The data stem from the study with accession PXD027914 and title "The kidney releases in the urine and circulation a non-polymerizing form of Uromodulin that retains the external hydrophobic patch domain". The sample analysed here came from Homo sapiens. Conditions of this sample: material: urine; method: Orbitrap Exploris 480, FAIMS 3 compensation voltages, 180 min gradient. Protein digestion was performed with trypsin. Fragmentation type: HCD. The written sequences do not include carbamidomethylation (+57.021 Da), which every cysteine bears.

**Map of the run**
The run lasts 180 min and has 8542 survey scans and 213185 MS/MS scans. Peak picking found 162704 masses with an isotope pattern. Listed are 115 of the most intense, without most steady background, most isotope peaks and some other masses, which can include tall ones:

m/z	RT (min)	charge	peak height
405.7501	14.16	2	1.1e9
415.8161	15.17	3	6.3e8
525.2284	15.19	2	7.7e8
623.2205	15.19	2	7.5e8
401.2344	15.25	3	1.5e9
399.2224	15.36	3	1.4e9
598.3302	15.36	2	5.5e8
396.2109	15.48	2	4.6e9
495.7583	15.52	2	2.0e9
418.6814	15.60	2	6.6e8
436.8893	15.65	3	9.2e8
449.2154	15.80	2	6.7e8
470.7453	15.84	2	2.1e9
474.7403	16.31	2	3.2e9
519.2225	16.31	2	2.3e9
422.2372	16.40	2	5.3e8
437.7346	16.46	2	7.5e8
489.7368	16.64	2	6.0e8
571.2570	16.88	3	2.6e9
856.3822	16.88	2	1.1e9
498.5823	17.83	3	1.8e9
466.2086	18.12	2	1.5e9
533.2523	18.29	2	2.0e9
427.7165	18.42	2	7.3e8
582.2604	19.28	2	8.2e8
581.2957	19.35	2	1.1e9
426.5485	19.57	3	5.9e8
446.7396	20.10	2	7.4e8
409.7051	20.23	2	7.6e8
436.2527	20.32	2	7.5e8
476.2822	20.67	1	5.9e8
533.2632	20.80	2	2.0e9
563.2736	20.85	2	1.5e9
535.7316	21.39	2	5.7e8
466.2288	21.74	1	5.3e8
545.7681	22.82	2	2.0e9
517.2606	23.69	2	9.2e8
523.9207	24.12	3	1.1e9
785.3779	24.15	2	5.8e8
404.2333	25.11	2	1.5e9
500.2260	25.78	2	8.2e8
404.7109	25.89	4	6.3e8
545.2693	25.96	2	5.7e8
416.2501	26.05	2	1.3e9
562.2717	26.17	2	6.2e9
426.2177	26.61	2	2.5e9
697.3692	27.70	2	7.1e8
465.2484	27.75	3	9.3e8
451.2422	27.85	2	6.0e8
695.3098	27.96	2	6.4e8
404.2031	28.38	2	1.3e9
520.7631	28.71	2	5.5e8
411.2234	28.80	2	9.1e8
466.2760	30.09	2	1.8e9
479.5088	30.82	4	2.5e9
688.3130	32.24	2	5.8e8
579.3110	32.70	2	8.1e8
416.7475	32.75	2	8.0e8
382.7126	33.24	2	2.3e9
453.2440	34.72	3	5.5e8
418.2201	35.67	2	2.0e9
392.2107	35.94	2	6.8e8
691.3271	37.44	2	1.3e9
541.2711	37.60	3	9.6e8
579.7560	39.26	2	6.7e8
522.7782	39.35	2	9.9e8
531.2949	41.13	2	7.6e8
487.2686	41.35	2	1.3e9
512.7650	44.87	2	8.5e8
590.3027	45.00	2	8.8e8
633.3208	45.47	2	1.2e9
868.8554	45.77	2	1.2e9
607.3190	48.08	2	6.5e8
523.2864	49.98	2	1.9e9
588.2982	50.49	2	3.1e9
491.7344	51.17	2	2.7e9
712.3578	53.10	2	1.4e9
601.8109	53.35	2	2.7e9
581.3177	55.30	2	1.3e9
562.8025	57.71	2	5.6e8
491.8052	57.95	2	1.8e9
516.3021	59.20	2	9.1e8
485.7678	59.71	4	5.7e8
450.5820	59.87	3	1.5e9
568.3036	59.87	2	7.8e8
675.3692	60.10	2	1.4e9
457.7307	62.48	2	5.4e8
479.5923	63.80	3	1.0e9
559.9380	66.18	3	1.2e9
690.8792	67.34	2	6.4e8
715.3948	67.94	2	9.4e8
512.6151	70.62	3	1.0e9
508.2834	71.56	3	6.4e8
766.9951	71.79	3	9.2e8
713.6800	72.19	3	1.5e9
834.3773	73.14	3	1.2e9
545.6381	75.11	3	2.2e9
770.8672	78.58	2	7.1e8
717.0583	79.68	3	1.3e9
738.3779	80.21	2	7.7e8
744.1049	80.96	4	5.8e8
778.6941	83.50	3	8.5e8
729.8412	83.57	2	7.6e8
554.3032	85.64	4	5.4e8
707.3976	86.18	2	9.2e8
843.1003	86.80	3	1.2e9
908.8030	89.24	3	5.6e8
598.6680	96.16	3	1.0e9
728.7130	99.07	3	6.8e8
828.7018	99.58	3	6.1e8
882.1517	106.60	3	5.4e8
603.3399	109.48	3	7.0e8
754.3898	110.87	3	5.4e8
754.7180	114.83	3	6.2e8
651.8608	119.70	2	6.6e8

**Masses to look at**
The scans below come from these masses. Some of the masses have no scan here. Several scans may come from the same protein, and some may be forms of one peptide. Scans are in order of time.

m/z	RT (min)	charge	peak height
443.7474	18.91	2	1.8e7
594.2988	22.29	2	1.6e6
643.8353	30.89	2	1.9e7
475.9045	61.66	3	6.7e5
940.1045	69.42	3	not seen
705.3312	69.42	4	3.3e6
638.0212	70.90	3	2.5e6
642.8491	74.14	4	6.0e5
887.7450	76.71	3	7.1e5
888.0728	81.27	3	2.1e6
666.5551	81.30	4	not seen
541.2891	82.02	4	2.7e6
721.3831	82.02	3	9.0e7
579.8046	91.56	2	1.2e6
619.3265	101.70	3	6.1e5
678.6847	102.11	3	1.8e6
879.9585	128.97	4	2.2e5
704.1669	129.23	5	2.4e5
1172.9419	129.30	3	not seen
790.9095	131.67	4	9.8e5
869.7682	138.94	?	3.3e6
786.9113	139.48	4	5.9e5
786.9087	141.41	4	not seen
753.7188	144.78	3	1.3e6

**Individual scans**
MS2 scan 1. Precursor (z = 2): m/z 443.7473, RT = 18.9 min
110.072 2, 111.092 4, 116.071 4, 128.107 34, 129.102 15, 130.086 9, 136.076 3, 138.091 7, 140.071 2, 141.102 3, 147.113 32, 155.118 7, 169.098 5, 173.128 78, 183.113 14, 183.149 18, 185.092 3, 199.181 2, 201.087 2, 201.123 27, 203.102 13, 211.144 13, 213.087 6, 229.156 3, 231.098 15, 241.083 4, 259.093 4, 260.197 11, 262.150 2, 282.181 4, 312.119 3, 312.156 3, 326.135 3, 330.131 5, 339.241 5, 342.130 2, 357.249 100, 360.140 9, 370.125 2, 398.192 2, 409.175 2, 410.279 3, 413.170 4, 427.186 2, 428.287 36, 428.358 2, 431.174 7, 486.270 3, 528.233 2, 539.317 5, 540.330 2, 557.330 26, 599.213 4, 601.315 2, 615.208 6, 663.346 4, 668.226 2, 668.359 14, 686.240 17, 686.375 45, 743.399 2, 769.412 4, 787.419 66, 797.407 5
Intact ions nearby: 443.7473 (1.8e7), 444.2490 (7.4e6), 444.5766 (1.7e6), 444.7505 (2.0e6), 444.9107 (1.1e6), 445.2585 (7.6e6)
Peak annotations: 147.113 is y1, 260.197 is y2, 357.249 is y3, 428.287 is y4, 557.330 is y5, 686.375 is y6, 787.419 is y7, 201.123 is b2, 129.102 is y1-H2O, 130.086 is y1-NH3, 339.241 is y3-H2O, 410.279 is y4-H2O, 539.317 is y5-H2O, 668.359 is y6-H2O, 769.412 is y7-H2O, 183.113 is b2-H2O, 312.156 is b3-H2O, 173.128 is a2, 141.102 is int. AP-CO, 169.098 is int. AP, 183.149 is int. PL-CO, 201.087 is int. EA, 203.102 is int. TE-CO, 211.144 is int. PL, 213.087 is int. TE-H2O, 231.098 is int. TE, 241.083 is int. EE-H2O, 259.093 is int. EE, 282.181 is int. APL, 312.119 is int. EEA-H2O, 330.131 is int. EEA, 342.130 is int. TEE-H2O, 360.140 is int. TEE, 431.174 is int. TEEA
Match: VTEEAPLK (99%)
Protein: Alpha-1-antitrypsin (SERPINA1, P01009)

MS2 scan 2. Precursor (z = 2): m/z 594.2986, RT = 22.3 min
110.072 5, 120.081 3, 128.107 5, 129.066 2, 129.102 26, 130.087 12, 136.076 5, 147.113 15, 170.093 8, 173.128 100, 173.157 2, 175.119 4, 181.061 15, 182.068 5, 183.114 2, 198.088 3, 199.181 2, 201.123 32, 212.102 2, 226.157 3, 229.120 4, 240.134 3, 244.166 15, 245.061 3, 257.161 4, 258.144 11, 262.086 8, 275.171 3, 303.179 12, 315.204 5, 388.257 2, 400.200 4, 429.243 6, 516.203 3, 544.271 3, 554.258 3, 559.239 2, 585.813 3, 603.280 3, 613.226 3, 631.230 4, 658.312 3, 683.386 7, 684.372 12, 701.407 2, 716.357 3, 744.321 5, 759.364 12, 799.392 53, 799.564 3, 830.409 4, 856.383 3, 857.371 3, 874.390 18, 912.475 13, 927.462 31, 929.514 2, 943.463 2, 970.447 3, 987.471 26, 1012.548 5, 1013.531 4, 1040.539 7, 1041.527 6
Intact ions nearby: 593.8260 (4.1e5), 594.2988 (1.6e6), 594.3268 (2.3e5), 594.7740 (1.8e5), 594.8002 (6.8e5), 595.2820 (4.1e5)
Peak annotations: 147.113 is y1, 244.166 is y2, 315.204 is y3, 429.243 is y4, 544.271 is y5, 658.312 is y6, 874.390 is y8, 987.471 is y9, 201.123 is b2, 759.364 is b7, 129.102 is y1-H2O, 130.087 is y1-NH3, 226.157 is y2-H2O, 857.371 is y8-NH3, 970.447 is y9-NH3, 183.114 is b2-H2O, 173.128 is a2, 229.120 is int. LD
Match: TVLDTNDNAPK (99%)
Protein: Protocadherin-1 (PCDH1, Q08174)

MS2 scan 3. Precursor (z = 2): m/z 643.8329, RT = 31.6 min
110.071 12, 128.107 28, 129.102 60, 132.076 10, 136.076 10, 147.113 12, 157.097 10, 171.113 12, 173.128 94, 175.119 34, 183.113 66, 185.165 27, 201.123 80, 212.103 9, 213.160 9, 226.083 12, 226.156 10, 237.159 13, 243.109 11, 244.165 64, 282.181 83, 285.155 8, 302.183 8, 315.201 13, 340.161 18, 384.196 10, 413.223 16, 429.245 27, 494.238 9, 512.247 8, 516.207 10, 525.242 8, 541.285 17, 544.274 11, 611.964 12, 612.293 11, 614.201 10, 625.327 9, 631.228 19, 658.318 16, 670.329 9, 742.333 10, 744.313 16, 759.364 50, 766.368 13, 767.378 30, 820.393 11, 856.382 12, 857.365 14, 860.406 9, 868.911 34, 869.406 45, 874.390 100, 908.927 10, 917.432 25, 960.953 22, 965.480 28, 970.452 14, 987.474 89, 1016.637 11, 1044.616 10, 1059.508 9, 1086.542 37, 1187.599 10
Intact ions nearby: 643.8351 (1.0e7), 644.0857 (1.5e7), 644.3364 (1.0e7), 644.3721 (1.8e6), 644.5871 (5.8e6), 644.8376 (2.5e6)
Compared with scan 2, the neutral mass is about 99.07 Da heavier. Recurring here: scan 2's y1, y2, y3, y4, y5, y6, y8 and y9.
Peak annotations: 147.113 is y1, 244.165 is y2, 315.201 is y3, 429.245 is y4, 544.274 is y5, 658.318 is y6, 759.364 is y7, 874.390 is y8, 987.474 is y9, 494.238 is y9²⁺, 1086.542 is y10, 1187.599 is y11, 201.123 is b2, 129.102 is y1-H2O, 226.156 is y2-H2O, 742.333 is y7-NH3, 856.382 is y8-H2O, 857.365 is y8-NH3, 970.452 is y9-NH3, 183.113 is b2-H2O, 282.181 is b3-H2O, 173.128 is a2, 185.165 is int. VL-CO, 213.160 is int. VL
Match: VTVLDTNDNAPK (99%)
Protein: Protocadherin-1 (PCDH1, Q08174)
Another precursor seems to contribute: LGNQEPGGQTALKSPPGVCSRDPTPEQTHR/5 at m/z 643.72, with 171.113 is b2, 175.119 is y1, 285.155 is b3, 413.223 is y3, 541.285 is y4, 670.329 is y5, 767.378 is y6, 965.480 is y8

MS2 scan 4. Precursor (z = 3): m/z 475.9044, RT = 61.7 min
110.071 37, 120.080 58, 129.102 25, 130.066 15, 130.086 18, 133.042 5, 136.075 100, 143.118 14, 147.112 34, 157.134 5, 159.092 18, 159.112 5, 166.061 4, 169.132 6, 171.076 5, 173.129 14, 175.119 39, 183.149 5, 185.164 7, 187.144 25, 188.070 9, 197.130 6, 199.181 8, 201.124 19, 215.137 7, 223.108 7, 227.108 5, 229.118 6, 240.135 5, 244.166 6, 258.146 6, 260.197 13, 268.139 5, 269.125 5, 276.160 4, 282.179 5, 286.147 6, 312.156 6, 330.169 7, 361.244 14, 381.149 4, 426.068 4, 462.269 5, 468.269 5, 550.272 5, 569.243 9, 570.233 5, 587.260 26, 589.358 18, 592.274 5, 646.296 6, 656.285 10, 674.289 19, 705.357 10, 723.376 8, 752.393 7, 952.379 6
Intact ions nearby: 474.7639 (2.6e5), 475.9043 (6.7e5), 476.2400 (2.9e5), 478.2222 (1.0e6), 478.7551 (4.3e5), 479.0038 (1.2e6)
Peak annotations: 147.112 is y1, 260.197 is y2, 361.244 is y3, 589.358 is y5, 286.147 is b2, 587.260 is b4, 674.289 is b5, 952.379 is b7, 129.102 is y1-H2O, 130.086 is y1-NH3, 268.139 is b2-H2O, 269.125 is b2-NH3, 569.243 is b4-H2O, 570.233 is b4-NH3, 656.285 is b5-H2O, 646.296 is a5, 187.144 is int. LT-CO, 197.130 is int. LT-H2O, 201.124 is int. DL-CO, 215.137 is int. LT, 229.118 is int. DL, 312.156 is int. DLT-H2O, 330.169 is int. DLT, 136.075 is imm(Y), 159.092 is imm(W)
Match: ERWDSYDLTIK (99%)
Protein: Protocadherin-1 (PCDH1, Q08174)

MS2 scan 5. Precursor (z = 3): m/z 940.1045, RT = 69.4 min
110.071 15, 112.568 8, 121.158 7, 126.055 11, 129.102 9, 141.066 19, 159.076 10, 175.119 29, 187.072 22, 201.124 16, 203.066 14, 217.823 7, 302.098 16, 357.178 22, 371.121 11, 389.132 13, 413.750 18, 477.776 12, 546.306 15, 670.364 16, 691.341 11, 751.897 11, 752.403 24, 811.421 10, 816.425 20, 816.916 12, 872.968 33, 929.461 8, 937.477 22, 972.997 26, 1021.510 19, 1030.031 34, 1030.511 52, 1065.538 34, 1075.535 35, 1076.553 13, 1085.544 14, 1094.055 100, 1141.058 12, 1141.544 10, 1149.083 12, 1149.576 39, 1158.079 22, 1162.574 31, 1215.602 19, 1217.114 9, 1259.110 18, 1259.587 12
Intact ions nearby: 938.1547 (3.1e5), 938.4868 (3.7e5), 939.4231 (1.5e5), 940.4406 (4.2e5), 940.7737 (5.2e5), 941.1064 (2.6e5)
Peak annotations: 175.119 is y1, 413.750 is y7²⁺, 477.776 is y8²⁺, 546.306 is y9²⁺, 670.364 is y11²⁺, 751.897 is y12²⁺, 816.425 is y13²⁺, 872.968 is y14²⁺, 937.477 is y15²⁺, 972.997 is y16²⁺, 1030.031 is y17²⁺, 1065.538 is y18²⁺, 1094.055 is y19²⁺, 1158.079 is y20²⁺, 1215.602 is y21²⁺, 1259.110 is y22²⁺, 187.072 is b2, 302.098 is b3, 389.132 is b4, 1021.510 is y17-NH3²⁺, 1085.544 is y19-NH3²⁺, 1149.083 is y20-H2O²⁺, 1149.576 is y20-NH3²⁺, 371.121 is b4-H2O, 159.076 is a2, 203.066 is int. DS, 110.071 is imm(H)
Match: AN[Deamidated]DSDQGANAEIEYTFHQAPEVVRR (95%)
Protein: Protocadherin-1 (PCDH1, Q08174)

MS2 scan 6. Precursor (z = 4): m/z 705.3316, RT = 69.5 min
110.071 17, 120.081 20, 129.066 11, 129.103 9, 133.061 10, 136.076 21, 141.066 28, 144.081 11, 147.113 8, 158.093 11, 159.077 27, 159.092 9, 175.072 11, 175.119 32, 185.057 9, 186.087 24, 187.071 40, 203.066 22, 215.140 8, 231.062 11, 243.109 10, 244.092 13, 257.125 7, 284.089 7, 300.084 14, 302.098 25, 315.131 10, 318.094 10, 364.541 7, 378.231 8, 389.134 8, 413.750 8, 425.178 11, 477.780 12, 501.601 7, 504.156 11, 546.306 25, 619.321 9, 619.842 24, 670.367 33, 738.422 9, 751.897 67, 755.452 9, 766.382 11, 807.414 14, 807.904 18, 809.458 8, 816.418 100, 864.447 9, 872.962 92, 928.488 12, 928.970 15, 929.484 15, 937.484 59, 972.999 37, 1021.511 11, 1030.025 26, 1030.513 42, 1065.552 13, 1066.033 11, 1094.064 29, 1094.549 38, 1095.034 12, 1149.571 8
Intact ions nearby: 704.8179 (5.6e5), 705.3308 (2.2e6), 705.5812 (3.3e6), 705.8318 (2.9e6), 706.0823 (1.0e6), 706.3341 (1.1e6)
Same neutral mass as scan 5, in a different charge state and at about the same time. Recurring here: scan 5's y12²⁺, y13²⁺, y14²⁺, y15²⁺, y16²⁺, y17²⁺, y18²⁺ and y19²⁺.
Peak annotations: 175.119 is y1, 755.452 is y6, 378.231 is y6²⁺, 413.750 is y7²⁺, 477.780 is y8²⁺, 546.306 is y9²⁺, 364.541 is y9³⁺, 619.842 is y10²⁺, 670.367 is y11²⁺, 751.897 is y12²⁺, 501.601 is y12³⁺, 816.418 is y13²⁺, 872.962 is y14²⁺, 937.484 is y15²⁺, 972.999 is y16²⁺, 1030.025 is y17²⁺, 1065.552 is y18²⁺, 1094.064 is y19²⁺, 187.071 is b2, 302.098 is b3, 389.134 is b4, 504.156 is b5, 158.093 is y1-NH3, 738.422 is y6-NH3, 809.458 is y7-NH3, 807.414 is y13-H2O²⁺, 807.904 is y13-NH3²⁺, 864.447 is y14-NH3²⁺, 928.488 is y15-H2O²⁺, 928.970 is y15-NH3²⁺, 1021.511 is y17-NH3²⁺, 1149.571 is y20-NH3²⁺, 284.089 is b3-H2O, 159.077 is a2, 129.066 is int. GA, 175.072 is int. DS-CO, 185.057 is int. DS-H2O, 186.087 is int. QG, 203.066 is int. DS, 231.062 is int. N[Deamidated]D, 243.109 is int. GAN, 244.092 is int. DQ, 257.125 is int. QGA, 300.084 is int. N[Deamidated]DS-H2O, 315.131 is int. NAE, 318.094 is int. N[Deamidated]DS, 110.071 is imm(H), 120.081 is imm(F), 136.076 is imm(Y)
Match: AN[Deamidated]DSDQGANAEIEYTFHQAPEVVRR (90%)
Protein: Protocadherin-1 (PCDH1, Q08174)

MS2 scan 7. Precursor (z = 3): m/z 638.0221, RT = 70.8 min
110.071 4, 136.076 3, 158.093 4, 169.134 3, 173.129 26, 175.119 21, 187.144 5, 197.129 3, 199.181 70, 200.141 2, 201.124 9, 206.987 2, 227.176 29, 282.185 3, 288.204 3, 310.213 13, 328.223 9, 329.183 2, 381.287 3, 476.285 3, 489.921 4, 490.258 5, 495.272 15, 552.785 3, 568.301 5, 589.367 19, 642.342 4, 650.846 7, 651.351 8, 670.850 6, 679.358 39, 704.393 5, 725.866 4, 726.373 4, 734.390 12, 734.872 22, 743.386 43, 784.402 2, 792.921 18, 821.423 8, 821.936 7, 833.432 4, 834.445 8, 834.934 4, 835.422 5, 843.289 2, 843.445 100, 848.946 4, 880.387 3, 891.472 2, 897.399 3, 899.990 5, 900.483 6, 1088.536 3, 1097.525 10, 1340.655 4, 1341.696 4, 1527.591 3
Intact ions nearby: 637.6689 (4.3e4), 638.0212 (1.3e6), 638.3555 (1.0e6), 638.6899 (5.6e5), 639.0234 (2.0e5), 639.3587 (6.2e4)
Peak annotations: 175.119 is y1, 288.204 is y2, 476.285 is y4, 589.367 is y5, 704.393 is y6, 833.432 is y7, 495.272 is y8²⁺, 552.785 is y9²⁺, 650.846 is y11²⁺, 679.358 is y12²⁺, 743.386 is y13²⁺, 792.921 is y14²⁺, 843.445 is y15²⁺, 899.990 is y16²⁺, 227.176 is b2, 328.223 is b3, 158.093 is y1-NH3, 670.850 is y12-NH3²⁺, 734.872 is y13-NH3²⁺, 784.402 is y14-NH3²⁺, 834.445 is y15-H2O²⁺, 834.934 is y15-NH3²⁺, 891.472 is y16-NH3²⁺, 310.213 is b3-H2O, 199.181 is a2, 169.134 is int. PV-CO, 173.129 is int. TV-CO, 197.129 is int. PV, 201.124 is int. TV, 329.183 is int. TVQ, 651.351 is y11²⁺ isotope
Match: LITVQGPVDREDLSTLR (99%)
Protein: Protocadherin-1 (PCDH1, Q08174)

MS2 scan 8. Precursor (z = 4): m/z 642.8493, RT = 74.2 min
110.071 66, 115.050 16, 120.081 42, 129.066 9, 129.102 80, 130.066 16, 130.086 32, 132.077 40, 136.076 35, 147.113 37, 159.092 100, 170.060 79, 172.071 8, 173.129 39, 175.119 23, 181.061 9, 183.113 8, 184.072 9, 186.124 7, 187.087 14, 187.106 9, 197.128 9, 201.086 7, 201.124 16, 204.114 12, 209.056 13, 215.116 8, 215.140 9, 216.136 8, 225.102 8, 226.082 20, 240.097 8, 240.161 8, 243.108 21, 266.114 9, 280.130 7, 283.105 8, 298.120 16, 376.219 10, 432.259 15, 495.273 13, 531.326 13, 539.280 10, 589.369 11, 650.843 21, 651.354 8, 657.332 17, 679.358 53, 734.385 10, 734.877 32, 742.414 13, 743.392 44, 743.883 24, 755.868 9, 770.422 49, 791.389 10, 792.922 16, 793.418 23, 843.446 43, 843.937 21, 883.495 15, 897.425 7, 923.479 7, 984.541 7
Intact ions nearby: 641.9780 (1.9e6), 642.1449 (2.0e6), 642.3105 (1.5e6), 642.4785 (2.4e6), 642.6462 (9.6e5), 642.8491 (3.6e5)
Compared with scan 7, this peptide measures about 656.32 Da heavier. Recurring here: that scan's y1, y5, y8²⁺, y11²⁺, y12²⁺, y13²⁺, y14²⁺ and y15²⁺. Shifted by that mass: that scan's b2 to 883.495 (b8 here), b3 to 984.541 (b9 here).
Peak annotations: 175.119 is y1, 589.369 is y5, 495.273 is y8²⁺, 650.843 is y11²⁺, 679.358 is y12²⁺, 743.392 is y13²⁺, 792.922 is y14²⁺, 843.446 is y15²⁺, 657.332 is b6, 770.422 is b7, 883.495 is b8, 984.541 is b9, 186.124 is y3-H2O²⁺, 734.385 is y13-H2O²⁺, 734.877 is y13-NH3²⁺, 201.124 is a2, 793.418 is y14²⁺ isotope
Match: LDRNTGLITVQGPVDREDLSTLR (90%)
Protein: Protocadherin-1 (PCDH1, Q08174)

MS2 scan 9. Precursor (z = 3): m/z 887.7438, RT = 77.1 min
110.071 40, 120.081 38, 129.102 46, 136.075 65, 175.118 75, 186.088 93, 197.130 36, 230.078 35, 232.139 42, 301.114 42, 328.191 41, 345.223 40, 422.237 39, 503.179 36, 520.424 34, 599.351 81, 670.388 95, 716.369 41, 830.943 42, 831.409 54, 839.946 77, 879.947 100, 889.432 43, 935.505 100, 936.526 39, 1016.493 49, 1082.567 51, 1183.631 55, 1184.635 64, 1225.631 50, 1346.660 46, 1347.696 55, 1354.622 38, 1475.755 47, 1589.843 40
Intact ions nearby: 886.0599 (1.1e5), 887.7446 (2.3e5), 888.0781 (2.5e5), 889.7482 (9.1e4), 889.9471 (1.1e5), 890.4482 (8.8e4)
Peak annotations: 175.118 is y1, 599.351 is y5, 670.388 is y6, 935.505 is y8, 1082.567 is y9, 1183.631 is y10, 1346.660 is y11, 1475.755 is y12, 186.088 is b2, 301.114 is b3, 503.179 is b5, 230.078 is int. ND, 110.071 is imm(H), 120.081 is imm(F), 136.075 is imm(Y), 1184.635 is y10 isotope
Match: ANDSDQGANAEIEYTFHQAPEVVR (90%)
Protein: Protocadherin-1 (PCDH1, Q08174)

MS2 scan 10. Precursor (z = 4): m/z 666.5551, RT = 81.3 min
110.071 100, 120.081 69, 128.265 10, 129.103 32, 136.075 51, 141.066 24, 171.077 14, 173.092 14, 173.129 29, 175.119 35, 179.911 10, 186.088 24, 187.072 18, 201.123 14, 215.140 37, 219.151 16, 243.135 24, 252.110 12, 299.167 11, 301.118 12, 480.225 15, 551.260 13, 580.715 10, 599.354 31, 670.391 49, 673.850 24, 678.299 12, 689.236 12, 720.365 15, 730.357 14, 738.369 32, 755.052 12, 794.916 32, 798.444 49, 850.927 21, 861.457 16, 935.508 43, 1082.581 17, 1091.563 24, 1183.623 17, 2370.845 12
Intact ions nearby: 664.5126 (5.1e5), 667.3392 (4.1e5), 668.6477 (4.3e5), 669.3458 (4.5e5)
Peak annotations: 175.119 is y1, 599.354 is y5, 670.391 is y6, 798.444 is y7, 935.508 is y8, 1082.581 is y9, 1183.623 is y10, 673.850 is y11²⁺, 738.369 is y12²⁺, 794.916 is y13²⁺, 186.088 is b2, 301.118 is b3, 850.927 is y14-NH3²⁺, 187.072 is int. AN[Deamidated], 215.140 is int. EI-CO, 243.135 is int. EI, 110.071 is imm(H), 120.081 is imm(F), 136.075 is imm(Y)
Match: ANDSDQGAN[Deamidated]AEIEYTFHQAPEVVR as its M+1 isotope (55%); or ANDSDQ[Deamidated]GANAEIEYTFHQAPEVVR as its M+1 isotope (35%)
Protein: Protocadherin-1 (PCDH1, Q08174)

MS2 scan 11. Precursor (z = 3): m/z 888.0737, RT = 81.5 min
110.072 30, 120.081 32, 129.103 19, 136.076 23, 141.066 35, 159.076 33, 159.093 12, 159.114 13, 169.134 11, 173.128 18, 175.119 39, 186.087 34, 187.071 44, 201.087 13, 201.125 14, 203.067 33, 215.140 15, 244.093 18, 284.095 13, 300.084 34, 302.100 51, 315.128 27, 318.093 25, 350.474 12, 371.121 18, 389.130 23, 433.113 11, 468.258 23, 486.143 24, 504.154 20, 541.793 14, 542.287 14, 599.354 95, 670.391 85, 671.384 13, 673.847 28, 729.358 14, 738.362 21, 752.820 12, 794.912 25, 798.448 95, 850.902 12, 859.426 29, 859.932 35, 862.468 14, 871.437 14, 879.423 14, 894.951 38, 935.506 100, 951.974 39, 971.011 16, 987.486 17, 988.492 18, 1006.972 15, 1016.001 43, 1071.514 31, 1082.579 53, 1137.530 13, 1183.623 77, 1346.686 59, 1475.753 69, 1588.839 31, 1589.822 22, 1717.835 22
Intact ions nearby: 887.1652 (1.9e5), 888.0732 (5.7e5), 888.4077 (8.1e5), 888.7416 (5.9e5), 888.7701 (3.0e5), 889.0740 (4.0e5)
Compared with scan 9, the neutral mass is about 0.99 Da heavier. Shared peaks include that scan's y1, y5, y6, y8, y9, y10 and y11. Shifted by that mass: that scan's b2 to 187.071, b3 to 302.100.
Peak annotations: 175.119 is y1, 599.354 is y5, 670.391 is y6, 798.448 is y7, 935.506 is y8, 468.258 is y8²⁺, 1082.579 is y9, 541.793 is y9²⁺, 1183.623 is y10, 1346.686 is y11, 673.847 is y11²⁺, 738.362 is y12²⁺, 794.912 is y13²⁺, 859.426 is y14²⁺, 894.951 is y15²⁺, 951.974 is y16²⁺, 987.486 is y17²⁺, 1016.001 is y18²⁺, 1137.530 is y20²⁺, 187.071 is b2, 302.100 is b3, 389.130 is b4, 504.154 is b5, 729.358 is y12-H2O²⁺, 1071.514 is y19-NH3²⁺, 371.121 is b4-H2O, 486.143 is b5-H2O, 159.076 is a2, 186.087 is int. QG, 201.087 is int. AE, 203.067 is int. DS, 244.093 is int. DQ, 300.084 is int. N[Deamidated]DS-H2O, 315.128 is int. NAE, 318.093 is int. N[Deamidated]DS, 110.072 is imm(H), 120.081 is imm(F), 136.076 is imm(Y), 859.932 is y14²⁺ isotope
Match: AN[Deamidated]DSDQGANAEIEYTFHQAPEVVR (95%)
Protein: Protocadherin-1 (PCDH1, Q08174)

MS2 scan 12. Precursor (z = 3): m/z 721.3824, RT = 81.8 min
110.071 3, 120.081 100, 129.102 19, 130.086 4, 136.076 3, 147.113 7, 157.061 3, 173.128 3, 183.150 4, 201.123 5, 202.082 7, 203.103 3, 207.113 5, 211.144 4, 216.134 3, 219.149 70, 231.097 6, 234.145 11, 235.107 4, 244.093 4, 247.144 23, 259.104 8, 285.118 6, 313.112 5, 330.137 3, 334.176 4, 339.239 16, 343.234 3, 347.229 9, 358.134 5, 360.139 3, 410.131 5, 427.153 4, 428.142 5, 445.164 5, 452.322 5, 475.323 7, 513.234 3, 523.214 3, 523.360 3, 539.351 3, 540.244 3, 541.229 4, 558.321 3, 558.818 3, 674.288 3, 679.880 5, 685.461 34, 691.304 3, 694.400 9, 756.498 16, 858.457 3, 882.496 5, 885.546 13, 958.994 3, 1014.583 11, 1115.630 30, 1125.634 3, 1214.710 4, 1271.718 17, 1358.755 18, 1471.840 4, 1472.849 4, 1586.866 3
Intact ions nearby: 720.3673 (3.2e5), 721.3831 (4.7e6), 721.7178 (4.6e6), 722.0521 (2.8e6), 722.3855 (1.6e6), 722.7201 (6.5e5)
Peak annotations: 147.113 is y1, 234.145 is y2, 347.229 is y3, 475.323 is y4, 685.461 is y6, 343.234 is y6²⁺, 756.498 is y7, 885.546 is y8, 1014.583 is y9, 1115.630 is y10, 558.321 is y10²⁺, 1214.710 is y11, 1271.718 is y12, 1358.755 is y13, 679.880 is y13²⁺, 1471.840 is y14, 1586.866 is y15, 247.144 is b2, 334.176 is b3, 691.304 is b7, 129.102 is y1-H2O, 130.086 is y1-NH3, 216.134 is y2-H2O, 219.149 is a2, 173.128 is int. LS-CO, 183.150 is int. PL-CO, 201.123 is int. LS, 202.082 is int. SN, 203.103 is int. TE-CO, 207.113 is int. FS-CO, 211.144 is int. PL, 231.097 is int. TE, 235.107 is int. FS, 244.093 is int. GAD, 259.104 is int. SNG, 339.239 is int. PLK, 358.134 is int. NGAD, 360.139 is int. TEE, 452.322 is int. PLKL, 120.081 is imm(F), 558.818 is y10²⁺ isotope, 1472.849 is y14 isotope
Match: VFSNGADLSGVTEEAPLKLSK (99%)
Protein: Alpha-1-antitrypsin (SERPINA1, P01009)

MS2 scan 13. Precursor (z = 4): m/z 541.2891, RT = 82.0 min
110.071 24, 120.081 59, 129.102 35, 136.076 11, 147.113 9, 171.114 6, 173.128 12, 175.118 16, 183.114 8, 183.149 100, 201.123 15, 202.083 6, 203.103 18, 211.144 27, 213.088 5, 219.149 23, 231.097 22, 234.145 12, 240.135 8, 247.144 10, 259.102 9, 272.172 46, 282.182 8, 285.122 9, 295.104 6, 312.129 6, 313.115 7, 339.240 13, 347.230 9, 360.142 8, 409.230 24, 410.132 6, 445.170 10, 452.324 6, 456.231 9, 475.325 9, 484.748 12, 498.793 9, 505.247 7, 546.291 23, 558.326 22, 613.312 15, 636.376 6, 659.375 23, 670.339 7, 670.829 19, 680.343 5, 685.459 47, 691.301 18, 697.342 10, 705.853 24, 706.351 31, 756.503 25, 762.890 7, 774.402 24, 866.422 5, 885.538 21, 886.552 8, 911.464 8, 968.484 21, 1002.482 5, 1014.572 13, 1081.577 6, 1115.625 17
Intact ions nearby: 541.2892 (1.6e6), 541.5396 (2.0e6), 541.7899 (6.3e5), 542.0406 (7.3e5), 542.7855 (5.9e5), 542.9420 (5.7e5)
The same neutral mass as scan 12, in a different charge state and at about the same time. The peaks in common include scan 12's y3, y4, y6, y7, y8, y9, y10 and y10²⁺.
Peak annotations: 147.113 is y1, 234.145 is y2, 347.230 is y3, 475.325 is y4, 685.459 is y6, 756.503 is y7, 885.538 is y8, 1014.572 is y9, 1115.625 is y10, 558.326 is y10²⁺, 636.376 is y12²⁺, 247.144 is b2, 505.247 is b5, 691.301 is b7, 129.102 is y1-H2O, 498.793 is y9-H2O²⁺, 219.149 is a2, 1081.577 is prec²⁺, 259.102 is int. SNG, 282.182 is int. APL, 339.240 is int. PLK, 360.142 is int. TEE, 452.324 is int. PLKL, 120.081 is imm(F)
Match: VFSNGADLSGVTEEAPLKLSK (99%)
Protein: Alpha-1-antitrypsin (SERPINA1, P01009)

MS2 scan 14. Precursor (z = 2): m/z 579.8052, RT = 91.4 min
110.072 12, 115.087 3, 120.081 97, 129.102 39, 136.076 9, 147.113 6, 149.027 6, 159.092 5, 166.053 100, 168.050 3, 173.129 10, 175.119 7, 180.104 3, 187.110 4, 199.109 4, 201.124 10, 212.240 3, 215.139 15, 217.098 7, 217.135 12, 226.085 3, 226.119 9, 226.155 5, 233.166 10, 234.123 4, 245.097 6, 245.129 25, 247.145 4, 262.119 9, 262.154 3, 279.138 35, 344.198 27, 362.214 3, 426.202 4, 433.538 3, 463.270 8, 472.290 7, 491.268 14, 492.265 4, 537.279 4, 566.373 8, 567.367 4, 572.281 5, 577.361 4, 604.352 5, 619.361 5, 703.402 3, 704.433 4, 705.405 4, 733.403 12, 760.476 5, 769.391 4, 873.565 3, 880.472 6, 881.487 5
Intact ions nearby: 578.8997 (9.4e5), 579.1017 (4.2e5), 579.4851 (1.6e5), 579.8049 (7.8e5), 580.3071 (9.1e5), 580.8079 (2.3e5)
Peak annotations: 166.053 is y1, 279.138 is y2, 426.202 is y3, 769.391 is y6, 262.119 is b2, 733.403 is b6, 880.472 is b7, 215.139 is y2-CH4SO, 234.123 is a2, 362.214 is a3, 705.405 is a6, 217.135 is int. PF-CO, 226.155 is int. KP, 245.129 is int. PF, 247.145 is int. FV, 344.198 is int. PFV, 472.290 is int. KPFV, 491.268 is int. PFVF, 604.352 is int. PFVFL, 120.081 is imm(F)
Match: FNKPFVFLM[Oxidation] (98%)
Protein: Alpha-1-antitrypsin (SERPINA1, P01009)

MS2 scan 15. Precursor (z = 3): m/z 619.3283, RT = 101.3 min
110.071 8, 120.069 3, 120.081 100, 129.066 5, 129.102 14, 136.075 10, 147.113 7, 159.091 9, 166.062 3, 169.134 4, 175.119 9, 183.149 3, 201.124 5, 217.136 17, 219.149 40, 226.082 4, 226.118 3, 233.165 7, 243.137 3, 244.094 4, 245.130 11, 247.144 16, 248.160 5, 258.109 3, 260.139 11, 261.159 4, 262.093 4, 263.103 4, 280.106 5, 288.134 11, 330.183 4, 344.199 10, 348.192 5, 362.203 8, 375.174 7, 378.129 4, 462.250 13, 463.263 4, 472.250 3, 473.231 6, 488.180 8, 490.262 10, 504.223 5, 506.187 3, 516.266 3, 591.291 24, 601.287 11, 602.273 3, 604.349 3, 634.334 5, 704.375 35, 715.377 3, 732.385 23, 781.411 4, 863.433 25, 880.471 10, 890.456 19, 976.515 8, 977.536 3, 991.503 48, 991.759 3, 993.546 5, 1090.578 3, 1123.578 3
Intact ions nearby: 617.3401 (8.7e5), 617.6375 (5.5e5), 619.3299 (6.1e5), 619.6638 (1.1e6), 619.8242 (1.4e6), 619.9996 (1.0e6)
Relative to scan 14, this peptide measures about 697.37 Da heavier. The peaks in common include scan 14's b7. Shifted by that mass: that scan's y1 to 863.433 (y7 here), y2 to 976.515 (y8 here), y3 to 1123.578 (y9 here).
Peak annotations: 147.113 is y1, 248.160 is y2, 362.203 is y3, 490.262 is y4, 732.385 is y6, 863.433 is y7, 976.515 is y8, 1123.578 is y9, 634.334 is b5, 880.471 is b7, 993.546 is b8, 129.102 is y1-H2O, 472.250 is y4-H2O, 473.231 is y4-NH3, 601.287 is y5-H2O, 602.273 is y5-NH3, 344.199 is int. PFV, 604.349 is int. PFVFL, 120.081 is imm(F)
Match: FNKPFVFLMIEQNTK (99%)
Protein: Alpha-1-antitrypsin (SERPINA1, P01009)

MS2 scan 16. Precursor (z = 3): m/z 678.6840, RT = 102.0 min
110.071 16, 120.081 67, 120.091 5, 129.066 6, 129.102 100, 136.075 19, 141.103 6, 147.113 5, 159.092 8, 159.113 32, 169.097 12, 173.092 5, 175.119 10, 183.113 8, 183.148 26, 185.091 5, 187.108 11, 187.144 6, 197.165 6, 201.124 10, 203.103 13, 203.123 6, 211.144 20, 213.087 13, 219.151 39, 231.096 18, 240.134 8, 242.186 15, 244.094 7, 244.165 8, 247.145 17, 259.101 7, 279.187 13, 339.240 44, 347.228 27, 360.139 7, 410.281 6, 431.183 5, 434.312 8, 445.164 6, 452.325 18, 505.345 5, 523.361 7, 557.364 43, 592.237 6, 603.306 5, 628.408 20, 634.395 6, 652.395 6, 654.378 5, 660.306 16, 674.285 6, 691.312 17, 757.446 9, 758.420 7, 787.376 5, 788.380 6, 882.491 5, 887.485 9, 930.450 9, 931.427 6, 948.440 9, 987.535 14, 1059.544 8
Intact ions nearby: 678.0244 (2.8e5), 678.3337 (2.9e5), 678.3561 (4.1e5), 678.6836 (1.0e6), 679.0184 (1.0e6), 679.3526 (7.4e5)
Relative to scan 12, the neutral mass is about 128.10 Da lighter. Shared peaks include scan 12's b2 and b7. Shifted by that mass, divided by the ion's charge: that scan's y4 to 347.228 (y3 here), y6 to 557.364 (y5 here), y6²⁺ to 279.187 (y5²⁺ here), y7 to 628.408 (y6 here), y8 to 757.446 (y7 here).
Peak annotations: 347.228 is y3, 557.364 is y5, 279.187 is y5²⁺, 628.408 is y6, 757.446 is y7, 987.535 is y9, 247.145 is b2, 691.312 is b7, 948.440 is b10, 201.124 is y2-H2O, 674.285 is b7-NH3, 931.427 is b10-NH3, 219.151 is a2, 244.094 is int. GAD, 339.240 is int. PLK, 360.139 is int. TEE, 452.325 is int. PLKL, 120.081 is imm(F)
Match: VFSNGADLSGVTEEAPLKLS (90%)
Protein: Alpha-1-antitrypsin (SERPINA1, P01009)

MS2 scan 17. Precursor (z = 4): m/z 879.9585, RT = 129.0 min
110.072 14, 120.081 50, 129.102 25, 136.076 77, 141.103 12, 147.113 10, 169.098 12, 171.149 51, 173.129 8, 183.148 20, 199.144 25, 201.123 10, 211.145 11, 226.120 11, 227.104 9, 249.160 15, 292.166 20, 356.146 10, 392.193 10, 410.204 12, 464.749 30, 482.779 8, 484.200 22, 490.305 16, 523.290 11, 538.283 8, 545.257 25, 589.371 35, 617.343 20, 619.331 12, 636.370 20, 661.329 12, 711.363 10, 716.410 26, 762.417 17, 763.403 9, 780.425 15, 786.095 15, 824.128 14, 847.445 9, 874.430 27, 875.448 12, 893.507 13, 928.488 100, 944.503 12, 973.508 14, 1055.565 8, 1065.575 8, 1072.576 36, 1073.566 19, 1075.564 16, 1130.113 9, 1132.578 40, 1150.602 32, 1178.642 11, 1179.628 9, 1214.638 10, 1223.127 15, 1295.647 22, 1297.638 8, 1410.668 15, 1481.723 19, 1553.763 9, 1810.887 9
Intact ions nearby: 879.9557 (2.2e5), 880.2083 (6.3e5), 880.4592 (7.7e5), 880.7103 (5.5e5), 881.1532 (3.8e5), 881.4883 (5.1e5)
Peak annotations: 147.113 is y1, 617.343 is y5, 716.410 is y6, 928.488 is y8, 464.749 is y8²⁺, 1075.564 is y9, 538.283 is y9²⁺, 1132.578 is y10, 1295.647 is y11, 1410.668 is y12, 1481.723 is y13, 1223.127 is y23²⁺, 199.144 is b2, 490.305 is b4, 589.371 is b5, 944.503 is b8, 1072.576 is b9, 129.102 is y1-H2O, 292.166 is y2-H2O, 171.149 is a2, 875.448 is prec-H2O⁴⁺, 173.129 is int. SL-CO, 201.123 is int. SL, 226.120 is int. QP, 227.104 is int. PE, 356.146 is int. PEE, 410.204 is int. PPNT, 484.200 is int. PEEQ, 523.290 is int. PPNTL, 636.370 is int. PPNTLI, 110.072 is imm(H), 120.081 is imm(F), 136.076 is imm(Y)
Match: VVYKVPEEQPPNTLIGSLAADYGFPDVGHLYK (90%)
Protein: Protocadherin-1 (PCDH1, Q08174)

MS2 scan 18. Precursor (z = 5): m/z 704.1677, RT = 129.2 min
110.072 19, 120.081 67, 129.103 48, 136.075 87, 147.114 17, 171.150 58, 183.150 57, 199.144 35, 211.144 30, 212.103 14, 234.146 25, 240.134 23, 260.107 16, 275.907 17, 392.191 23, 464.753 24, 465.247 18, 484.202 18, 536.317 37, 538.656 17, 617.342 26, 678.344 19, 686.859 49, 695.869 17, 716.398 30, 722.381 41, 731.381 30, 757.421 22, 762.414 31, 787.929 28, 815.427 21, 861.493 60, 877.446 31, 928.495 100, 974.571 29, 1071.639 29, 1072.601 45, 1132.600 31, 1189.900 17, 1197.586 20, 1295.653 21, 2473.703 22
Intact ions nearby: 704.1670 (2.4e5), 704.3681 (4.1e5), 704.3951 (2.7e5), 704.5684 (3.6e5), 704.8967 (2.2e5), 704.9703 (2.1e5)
Same neutral mass as scan 17, in a different charge state and at about the same time. Recurring here: scan 17's b2, y1, y5, y6, y8, y8²⁺, y10 and y11.
Peak annotations: 147.114 is y1, 617.342 is y5, 716.398 is y6, 928.495 is y8, 464.753 is y8²⁺, 1132.600 is y10, 1295.653 is y11, 199.144 is b2, 129.103 is y1-H2O, 171.150 is a2, 110.072 is imm(H), 120.081 is imm(F), 136.075 is imm(Y)
Match: VVYKVPEEQPPNTLIGSLAADYGFPDVGHLYK (60%)
Protein: Protocadherin-1 (PCDH1, Q08174), if the peptide is right

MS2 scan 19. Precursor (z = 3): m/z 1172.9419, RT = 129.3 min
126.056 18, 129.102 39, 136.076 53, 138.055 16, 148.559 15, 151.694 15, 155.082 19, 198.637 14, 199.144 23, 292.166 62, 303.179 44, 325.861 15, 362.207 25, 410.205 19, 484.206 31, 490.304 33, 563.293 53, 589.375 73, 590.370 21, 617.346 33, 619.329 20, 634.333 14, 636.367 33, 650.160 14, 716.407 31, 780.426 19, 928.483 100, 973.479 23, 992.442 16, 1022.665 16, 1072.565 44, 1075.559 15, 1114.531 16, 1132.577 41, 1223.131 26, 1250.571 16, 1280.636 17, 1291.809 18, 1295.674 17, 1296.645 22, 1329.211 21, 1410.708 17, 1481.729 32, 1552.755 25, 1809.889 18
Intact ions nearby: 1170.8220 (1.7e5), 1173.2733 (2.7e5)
Same neutral mass as scan 17, in a different charge state and at about the same time. Shared peaks include scan 17's b9, y5, y6, y8, y9, y10, y13 and y23²⁺.
Peak annotations: 617.346 is y5, 716.407 is y6, 928.483 is y8, 1075.559 is y9, 1132.577 is y10, 1481.729 is y13, 1552.755 is y14, 1809.889 is y17, 1223.131 is y23²⁺, 199.144 is b2, 362.207 is b3, 490.304 is b4, 589.375 is b5, 1072.565 is b9, 129.102 is y1-H2O, 292.166 is y2-H2O, 410.205 is int. PPNT, 484.206 is int. PEEQ, 136.076 is imm(Y)
Match: VVYKVPEEQPPNTLIGSLAADYGFPDVGHLYK (90%)
Protein: Protocadherin-1 (PCDH1, Q08174)

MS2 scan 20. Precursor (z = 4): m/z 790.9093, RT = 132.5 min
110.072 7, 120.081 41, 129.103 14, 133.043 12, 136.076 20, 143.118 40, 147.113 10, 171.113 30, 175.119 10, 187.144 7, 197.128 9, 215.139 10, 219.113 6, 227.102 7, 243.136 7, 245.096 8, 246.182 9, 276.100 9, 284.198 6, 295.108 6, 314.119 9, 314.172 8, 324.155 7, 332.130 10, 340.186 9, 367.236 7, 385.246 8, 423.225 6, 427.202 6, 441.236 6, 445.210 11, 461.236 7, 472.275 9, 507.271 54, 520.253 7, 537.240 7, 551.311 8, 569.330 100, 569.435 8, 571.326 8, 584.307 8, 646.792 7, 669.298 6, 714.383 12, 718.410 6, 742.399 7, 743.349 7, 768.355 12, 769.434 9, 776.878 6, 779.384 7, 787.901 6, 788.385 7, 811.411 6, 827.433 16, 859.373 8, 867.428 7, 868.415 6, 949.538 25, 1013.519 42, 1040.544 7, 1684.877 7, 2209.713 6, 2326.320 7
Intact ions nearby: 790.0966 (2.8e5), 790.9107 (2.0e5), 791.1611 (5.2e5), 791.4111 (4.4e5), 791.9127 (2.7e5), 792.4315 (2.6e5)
Peak annotations: 147.113 is y1, 246.182 is y2, 472.275 is y4, 569.330 is y5, 769.434 is y7, 1013.519 is y9, 507.271 is y9²⁺, 171.113 is b2, 284.198 is b3, 385.246 is b4, 742.399 is b7, 714.383 is b15²⁺, 787.901 is b16²⁺, 129.103 is y1-H2O, 551.311 is y5-H2O, 949.538 is y9-CH4SO, 367.236 is b4-H2O, 779.384 is b16-NH3²⁺, 143.118 is a2, 187.144 is int. LT-CO, 197.128 is int. LT-H2O, 215.139 is int. LT, 227.102 is int. PE, 243.136 is int. LE, 245.096 is int. PM[Oxidation], 276.100 is int. GAM[Oxidation], 314.119 is int. PM[Oxidation]S-H2O, 314.172 is int. LEA, 324.155 is int. PPE, 332.130 is int. PM[Oxidation]S, 423.225 is int. PPEV, 445.210 is int. IPM[Oxidation]S, 537.240 is int. M[Oxidation]FLE, 120.081 is imm(F)
Match: AVLTIDEKGTEAAGAM[Oxidation]FLEAIPM[Oxidation]SIPPEVK (90%)
Protein: Alpha-1-antitrypsin (SERPINA1, P01009)

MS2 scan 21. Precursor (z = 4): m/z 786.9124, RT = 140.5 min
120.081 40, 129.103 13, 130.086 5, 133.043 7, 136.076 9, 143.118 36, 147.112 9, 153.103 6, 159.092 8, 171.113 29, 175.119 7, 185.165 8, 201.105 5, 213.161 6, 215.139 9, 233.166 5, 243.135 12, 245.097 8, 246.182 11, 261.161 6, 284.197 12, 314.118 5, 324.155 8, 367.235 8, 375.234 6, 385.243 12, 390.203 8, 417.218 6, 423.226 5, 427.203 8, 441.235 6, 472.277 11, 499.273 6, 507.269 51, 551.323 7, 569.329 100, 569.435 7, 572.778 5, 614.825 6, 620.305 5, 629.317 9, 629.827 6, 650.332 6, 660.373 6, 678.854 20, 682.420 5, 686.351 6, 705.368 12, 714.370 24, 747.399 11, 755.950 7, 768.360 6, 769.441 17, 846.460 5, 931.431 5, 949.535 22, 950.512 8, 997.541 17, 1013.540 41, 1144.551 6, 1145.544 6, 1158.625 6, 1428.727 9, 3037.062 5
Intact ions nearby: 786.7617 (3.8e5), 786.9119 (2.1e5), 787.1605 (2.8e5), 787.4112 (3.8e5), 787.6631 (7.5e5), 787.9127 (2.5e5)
Against scan 20, this peptide measures about 15.99 Da lighter. The peaks in common include that scan's b15²⁺, y1, y2, y4, y5, y7, y9 and y9²⁺.
Peak annotations: 147.112 is y1, 246.182 is y2, 472.277 is y4, 569.329 is y5, 682.420 is y6, 769.441 is y7, 1013.540 is y9, 507.269 is y9²⁺, 171.113 is b2, 284.197 is b3, 385.243 is b4, 614.825 is b12²⁺, 650.332 is b13²⁺, 678.854 is b14²⁺, 714.370 is b15²⁺, 129.103 is y1-H2O, 130.086 is y1-NH3, 551.323 is y5-H2O, 949.535 is y9-CH4SO, 153.103 is b2-H2O, 367.235 is b4-H2O, 705.368 is b15-H2O²⁺, 143.118 is a2, 185.165 is int. VL-CO, 213.161 is int. VL, 215.139 is int. LT, 233.166 is int. FL-CO, 243.135 is int. LE, 245.097 is int. PM[Oxidation], 261.161 is int. FL, 324.155 is int. PPE, 390.203 is int. FLE, 423.226 is int. PPEV, 120.081 is imm(F)
Match: AVLTIDEKGTEAAGAMFLEAIPM[Oxidation]SIPPEVK (80%); or AVLTIDEKGTEAAGAM[Oxidation]FLEAIPMSIPPEVK (10%)
Same sequence; the site is what is uncertain.
Protein: Alpha-1-antitrypsin (SERPINA1, P01009)

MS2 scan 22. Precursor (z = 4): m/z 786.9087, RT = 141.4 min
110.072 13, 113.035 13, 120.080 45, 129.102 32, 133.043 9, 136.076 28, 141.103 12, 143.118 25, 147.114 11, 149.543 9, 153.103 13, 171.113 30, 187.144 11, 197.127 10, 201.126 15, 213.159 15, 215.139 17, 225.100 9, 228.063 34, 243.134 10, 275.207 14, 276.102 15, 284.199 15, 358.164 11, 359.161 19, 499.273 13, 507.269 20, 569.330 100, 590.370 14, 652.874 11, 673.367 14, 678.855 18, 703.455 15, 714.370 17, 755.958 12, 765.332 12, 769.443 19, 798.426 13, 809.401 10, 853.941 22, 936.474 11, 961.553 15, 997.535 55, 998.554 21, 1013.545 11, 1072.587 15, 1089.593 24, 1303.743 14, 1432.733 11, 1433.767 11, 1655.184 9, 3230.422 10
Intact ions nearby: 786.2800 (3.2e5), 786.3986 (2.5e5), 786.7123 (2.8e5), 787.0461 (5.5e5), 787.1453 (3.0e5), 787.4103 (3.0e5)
Compared with scan 20, this peptide measures about 16.00 Da lighter. The peaks in common include scan 20's b2, b3, b15²⁺, y1, y5 and y7. Moved by the same mass, divided by the ion's charge: that scan's y9 to 997.535, y9²⁺ to 499.273.
Peak annotations: 147.114 is y1, 569.330 is y5, 769.443 is y7, 997.535 is y9, 499.273 is y9²⁺, 171.113 is b2, 284.199 is b3, 678.855 is b14²⁺, 714.370 is b15²⁺, 129.102 is y1-H2O, 153.103 is b2-H2O, 143.118 is a2, 276.102 is int. GAM[Oxidation], 358.164 is int. IDE, 120.080 is imm(F)
Match: AVLTIDEKGTEAAGAM[Oxidation]FLEAIPMSIPPEVK (85%)
Protein: Alpha-1-antitrypsin (SERPINA1, P01009)

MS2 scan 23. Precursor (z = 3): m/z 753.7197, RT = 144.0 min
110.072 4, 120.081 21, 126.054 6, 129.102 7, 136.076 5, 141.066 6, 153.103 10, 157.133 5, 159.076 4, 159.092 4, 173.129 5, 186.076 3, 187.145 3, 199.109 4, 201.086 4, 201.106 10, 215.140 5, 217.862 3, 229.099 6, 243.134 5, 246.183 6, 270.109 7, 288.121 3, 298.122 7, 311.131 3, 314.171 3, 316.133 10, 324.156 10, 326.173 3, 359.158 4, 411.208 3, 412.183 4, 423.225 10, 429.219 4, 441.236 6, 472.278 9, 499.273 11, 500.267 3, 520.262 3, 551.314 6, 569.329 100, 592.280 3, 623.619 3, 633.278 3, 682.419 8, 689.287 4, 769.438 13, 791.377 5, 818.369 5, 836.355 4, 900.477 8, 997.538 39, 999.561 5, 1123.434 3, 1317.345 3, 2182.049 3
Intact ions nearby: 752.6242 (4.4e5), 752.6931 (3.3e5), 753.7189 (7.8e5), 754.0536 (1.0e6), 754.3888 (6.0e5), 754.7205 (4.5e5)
Compared with scan 22, this peptide measures about 885.47 Da lighter. The peaks in common include that scan's y5, y7, y9 and y9²⁺.
Peak annotations: 246.183 is y2, 472.278 is y4, 569.329 is y5, 682.419 is y6, 769.438 is y7, 900.477 is y8, 997.538 is y9, 499.273 is y9²⁺, 159.076 is b2, 288.121 is b3, 359.158 is b4, 689.287 is b8, 836.355 is b9, 129.102 is y1-H2O, 551.314 is y5-H2O, 141.066 is b2-H2O, 270.109 is b3-H2O, 412.183 is b5-H2O, 201.086 is int. EA, 201.106 is int. PM-CO, 215.140 is int. LE-CO, 229.099 is int. PM, 243.134 is int. LE, 298.122 is int. PMS-H2O, 314.171 is int. LEA, 316.133 is int. PMS, 324.156 is int. PPE, 326.173 is int. PEV, 423.225 is int. PPEV, 429.219 is int. IPMS, 120.081 is imm(F)
Match: GTEAAGAMFLEAIPMSIPPEVK (99%)
Protein: Alpha-1-antitrypsin (SERPINA1, P01009)

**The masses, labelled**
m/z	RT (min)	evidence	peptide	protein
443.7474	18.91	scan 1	VTEEAPLK	SERPINA1
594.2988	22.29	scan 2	TVLDTNDNAPK	PCDH1
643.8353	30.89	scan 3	VTVLDTNDNAPK	PCDH1
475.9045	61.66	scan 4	ERWDSYDLTIK	PCDH1
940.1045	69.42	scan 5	AN[Deamidated]DSDQGANAEIEYTFHQAPEVVRR	PCDH1
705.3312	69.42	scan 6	AN[Deamidated]DSDQGANAEIEYTFHQAPEVVRR	PCDH1
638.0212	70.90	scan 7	LITVQGPVDREDLSTLR	PCDH1
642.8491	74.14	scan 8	LDRNTGLITVQGPVDREDLSTLR	PCDH1
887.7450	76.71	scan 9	ANDSDQGANAEIEYTFHQAPEVVR	PCDH1
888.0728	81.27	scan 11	AN[Deamidated]DSDQGANAEIEYTFHQAPEVVR	PCDH1
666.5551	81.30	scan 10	ANDSDQGAN[Deamidated]AEIEYTFHQAPEVVR as its M+1 isotope (uncertain)	PCDH1
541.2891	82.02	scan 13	VFSNGADLSGVTEEAPLKLSK	SERPINA1
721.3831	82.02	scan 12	VFSNGADLSGVTEEAPLKLSK	SERPINA1
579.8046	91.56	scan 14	FNKPFVFLM[Oxidation]	SERPINA1
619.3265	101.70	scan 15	FNKPFVFLMIEQNTK	SERPINA1
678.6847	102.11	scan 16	VFSNGADLSGVTEEAPLKLS	SERPINA1
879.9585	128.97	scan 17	VVYKVPEEQPPNTLIGSLAADYGFPDVGHLYK	PCDH1
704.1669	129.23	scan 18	VVYKVPEEQPPNTLIGSLAADYGFPDVGHLYK (uncertain)	PCDH1, if the peptide is right
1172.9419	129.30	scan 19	VVYKVPEEQPPNTLIGSLAADYGFPDVGHLYK	PCDH1
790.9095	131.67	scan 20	AVLTIDEKGTEAAGAM[Oxidation]FLEAIPM[Oxidation]SIPPEVK	SERPINA1
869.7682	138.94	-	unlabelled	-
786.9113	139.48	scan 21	AVLTIDEKGTEAAGAMFLEAIPM[Oxidation]SIPPEVK (site uncertain)	SERPINA1
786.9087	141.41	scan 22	AVLTIDEKGTEAAGAM[Oxidation]FLEAIPMSIPPEVK	SERPINA1
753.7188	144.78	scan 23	GTEAAGAMFLEAIPMSIPPEVK	SERPINA1

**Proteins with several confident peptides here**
- Scans 1, 12, 13, 14, 15, 16, 20, 21, 22 and 23: 7 peptides of Alpha-1-antitrypsin (SERPINA1, P01009). These scans cover residues 335-355 and 360-404 of its 418 residues.
- Scans 2, 3, 4, 5, 6, 7, 8, 9, 10, 11, 17 and 19: 8 peptides of Protocadherin-1 (PCDH1, Q08174). These scans cover residues 60-91, 241-251, 268-279, 304-328 and 332-354 of its 1060 residues. Scan 18 may belong here too.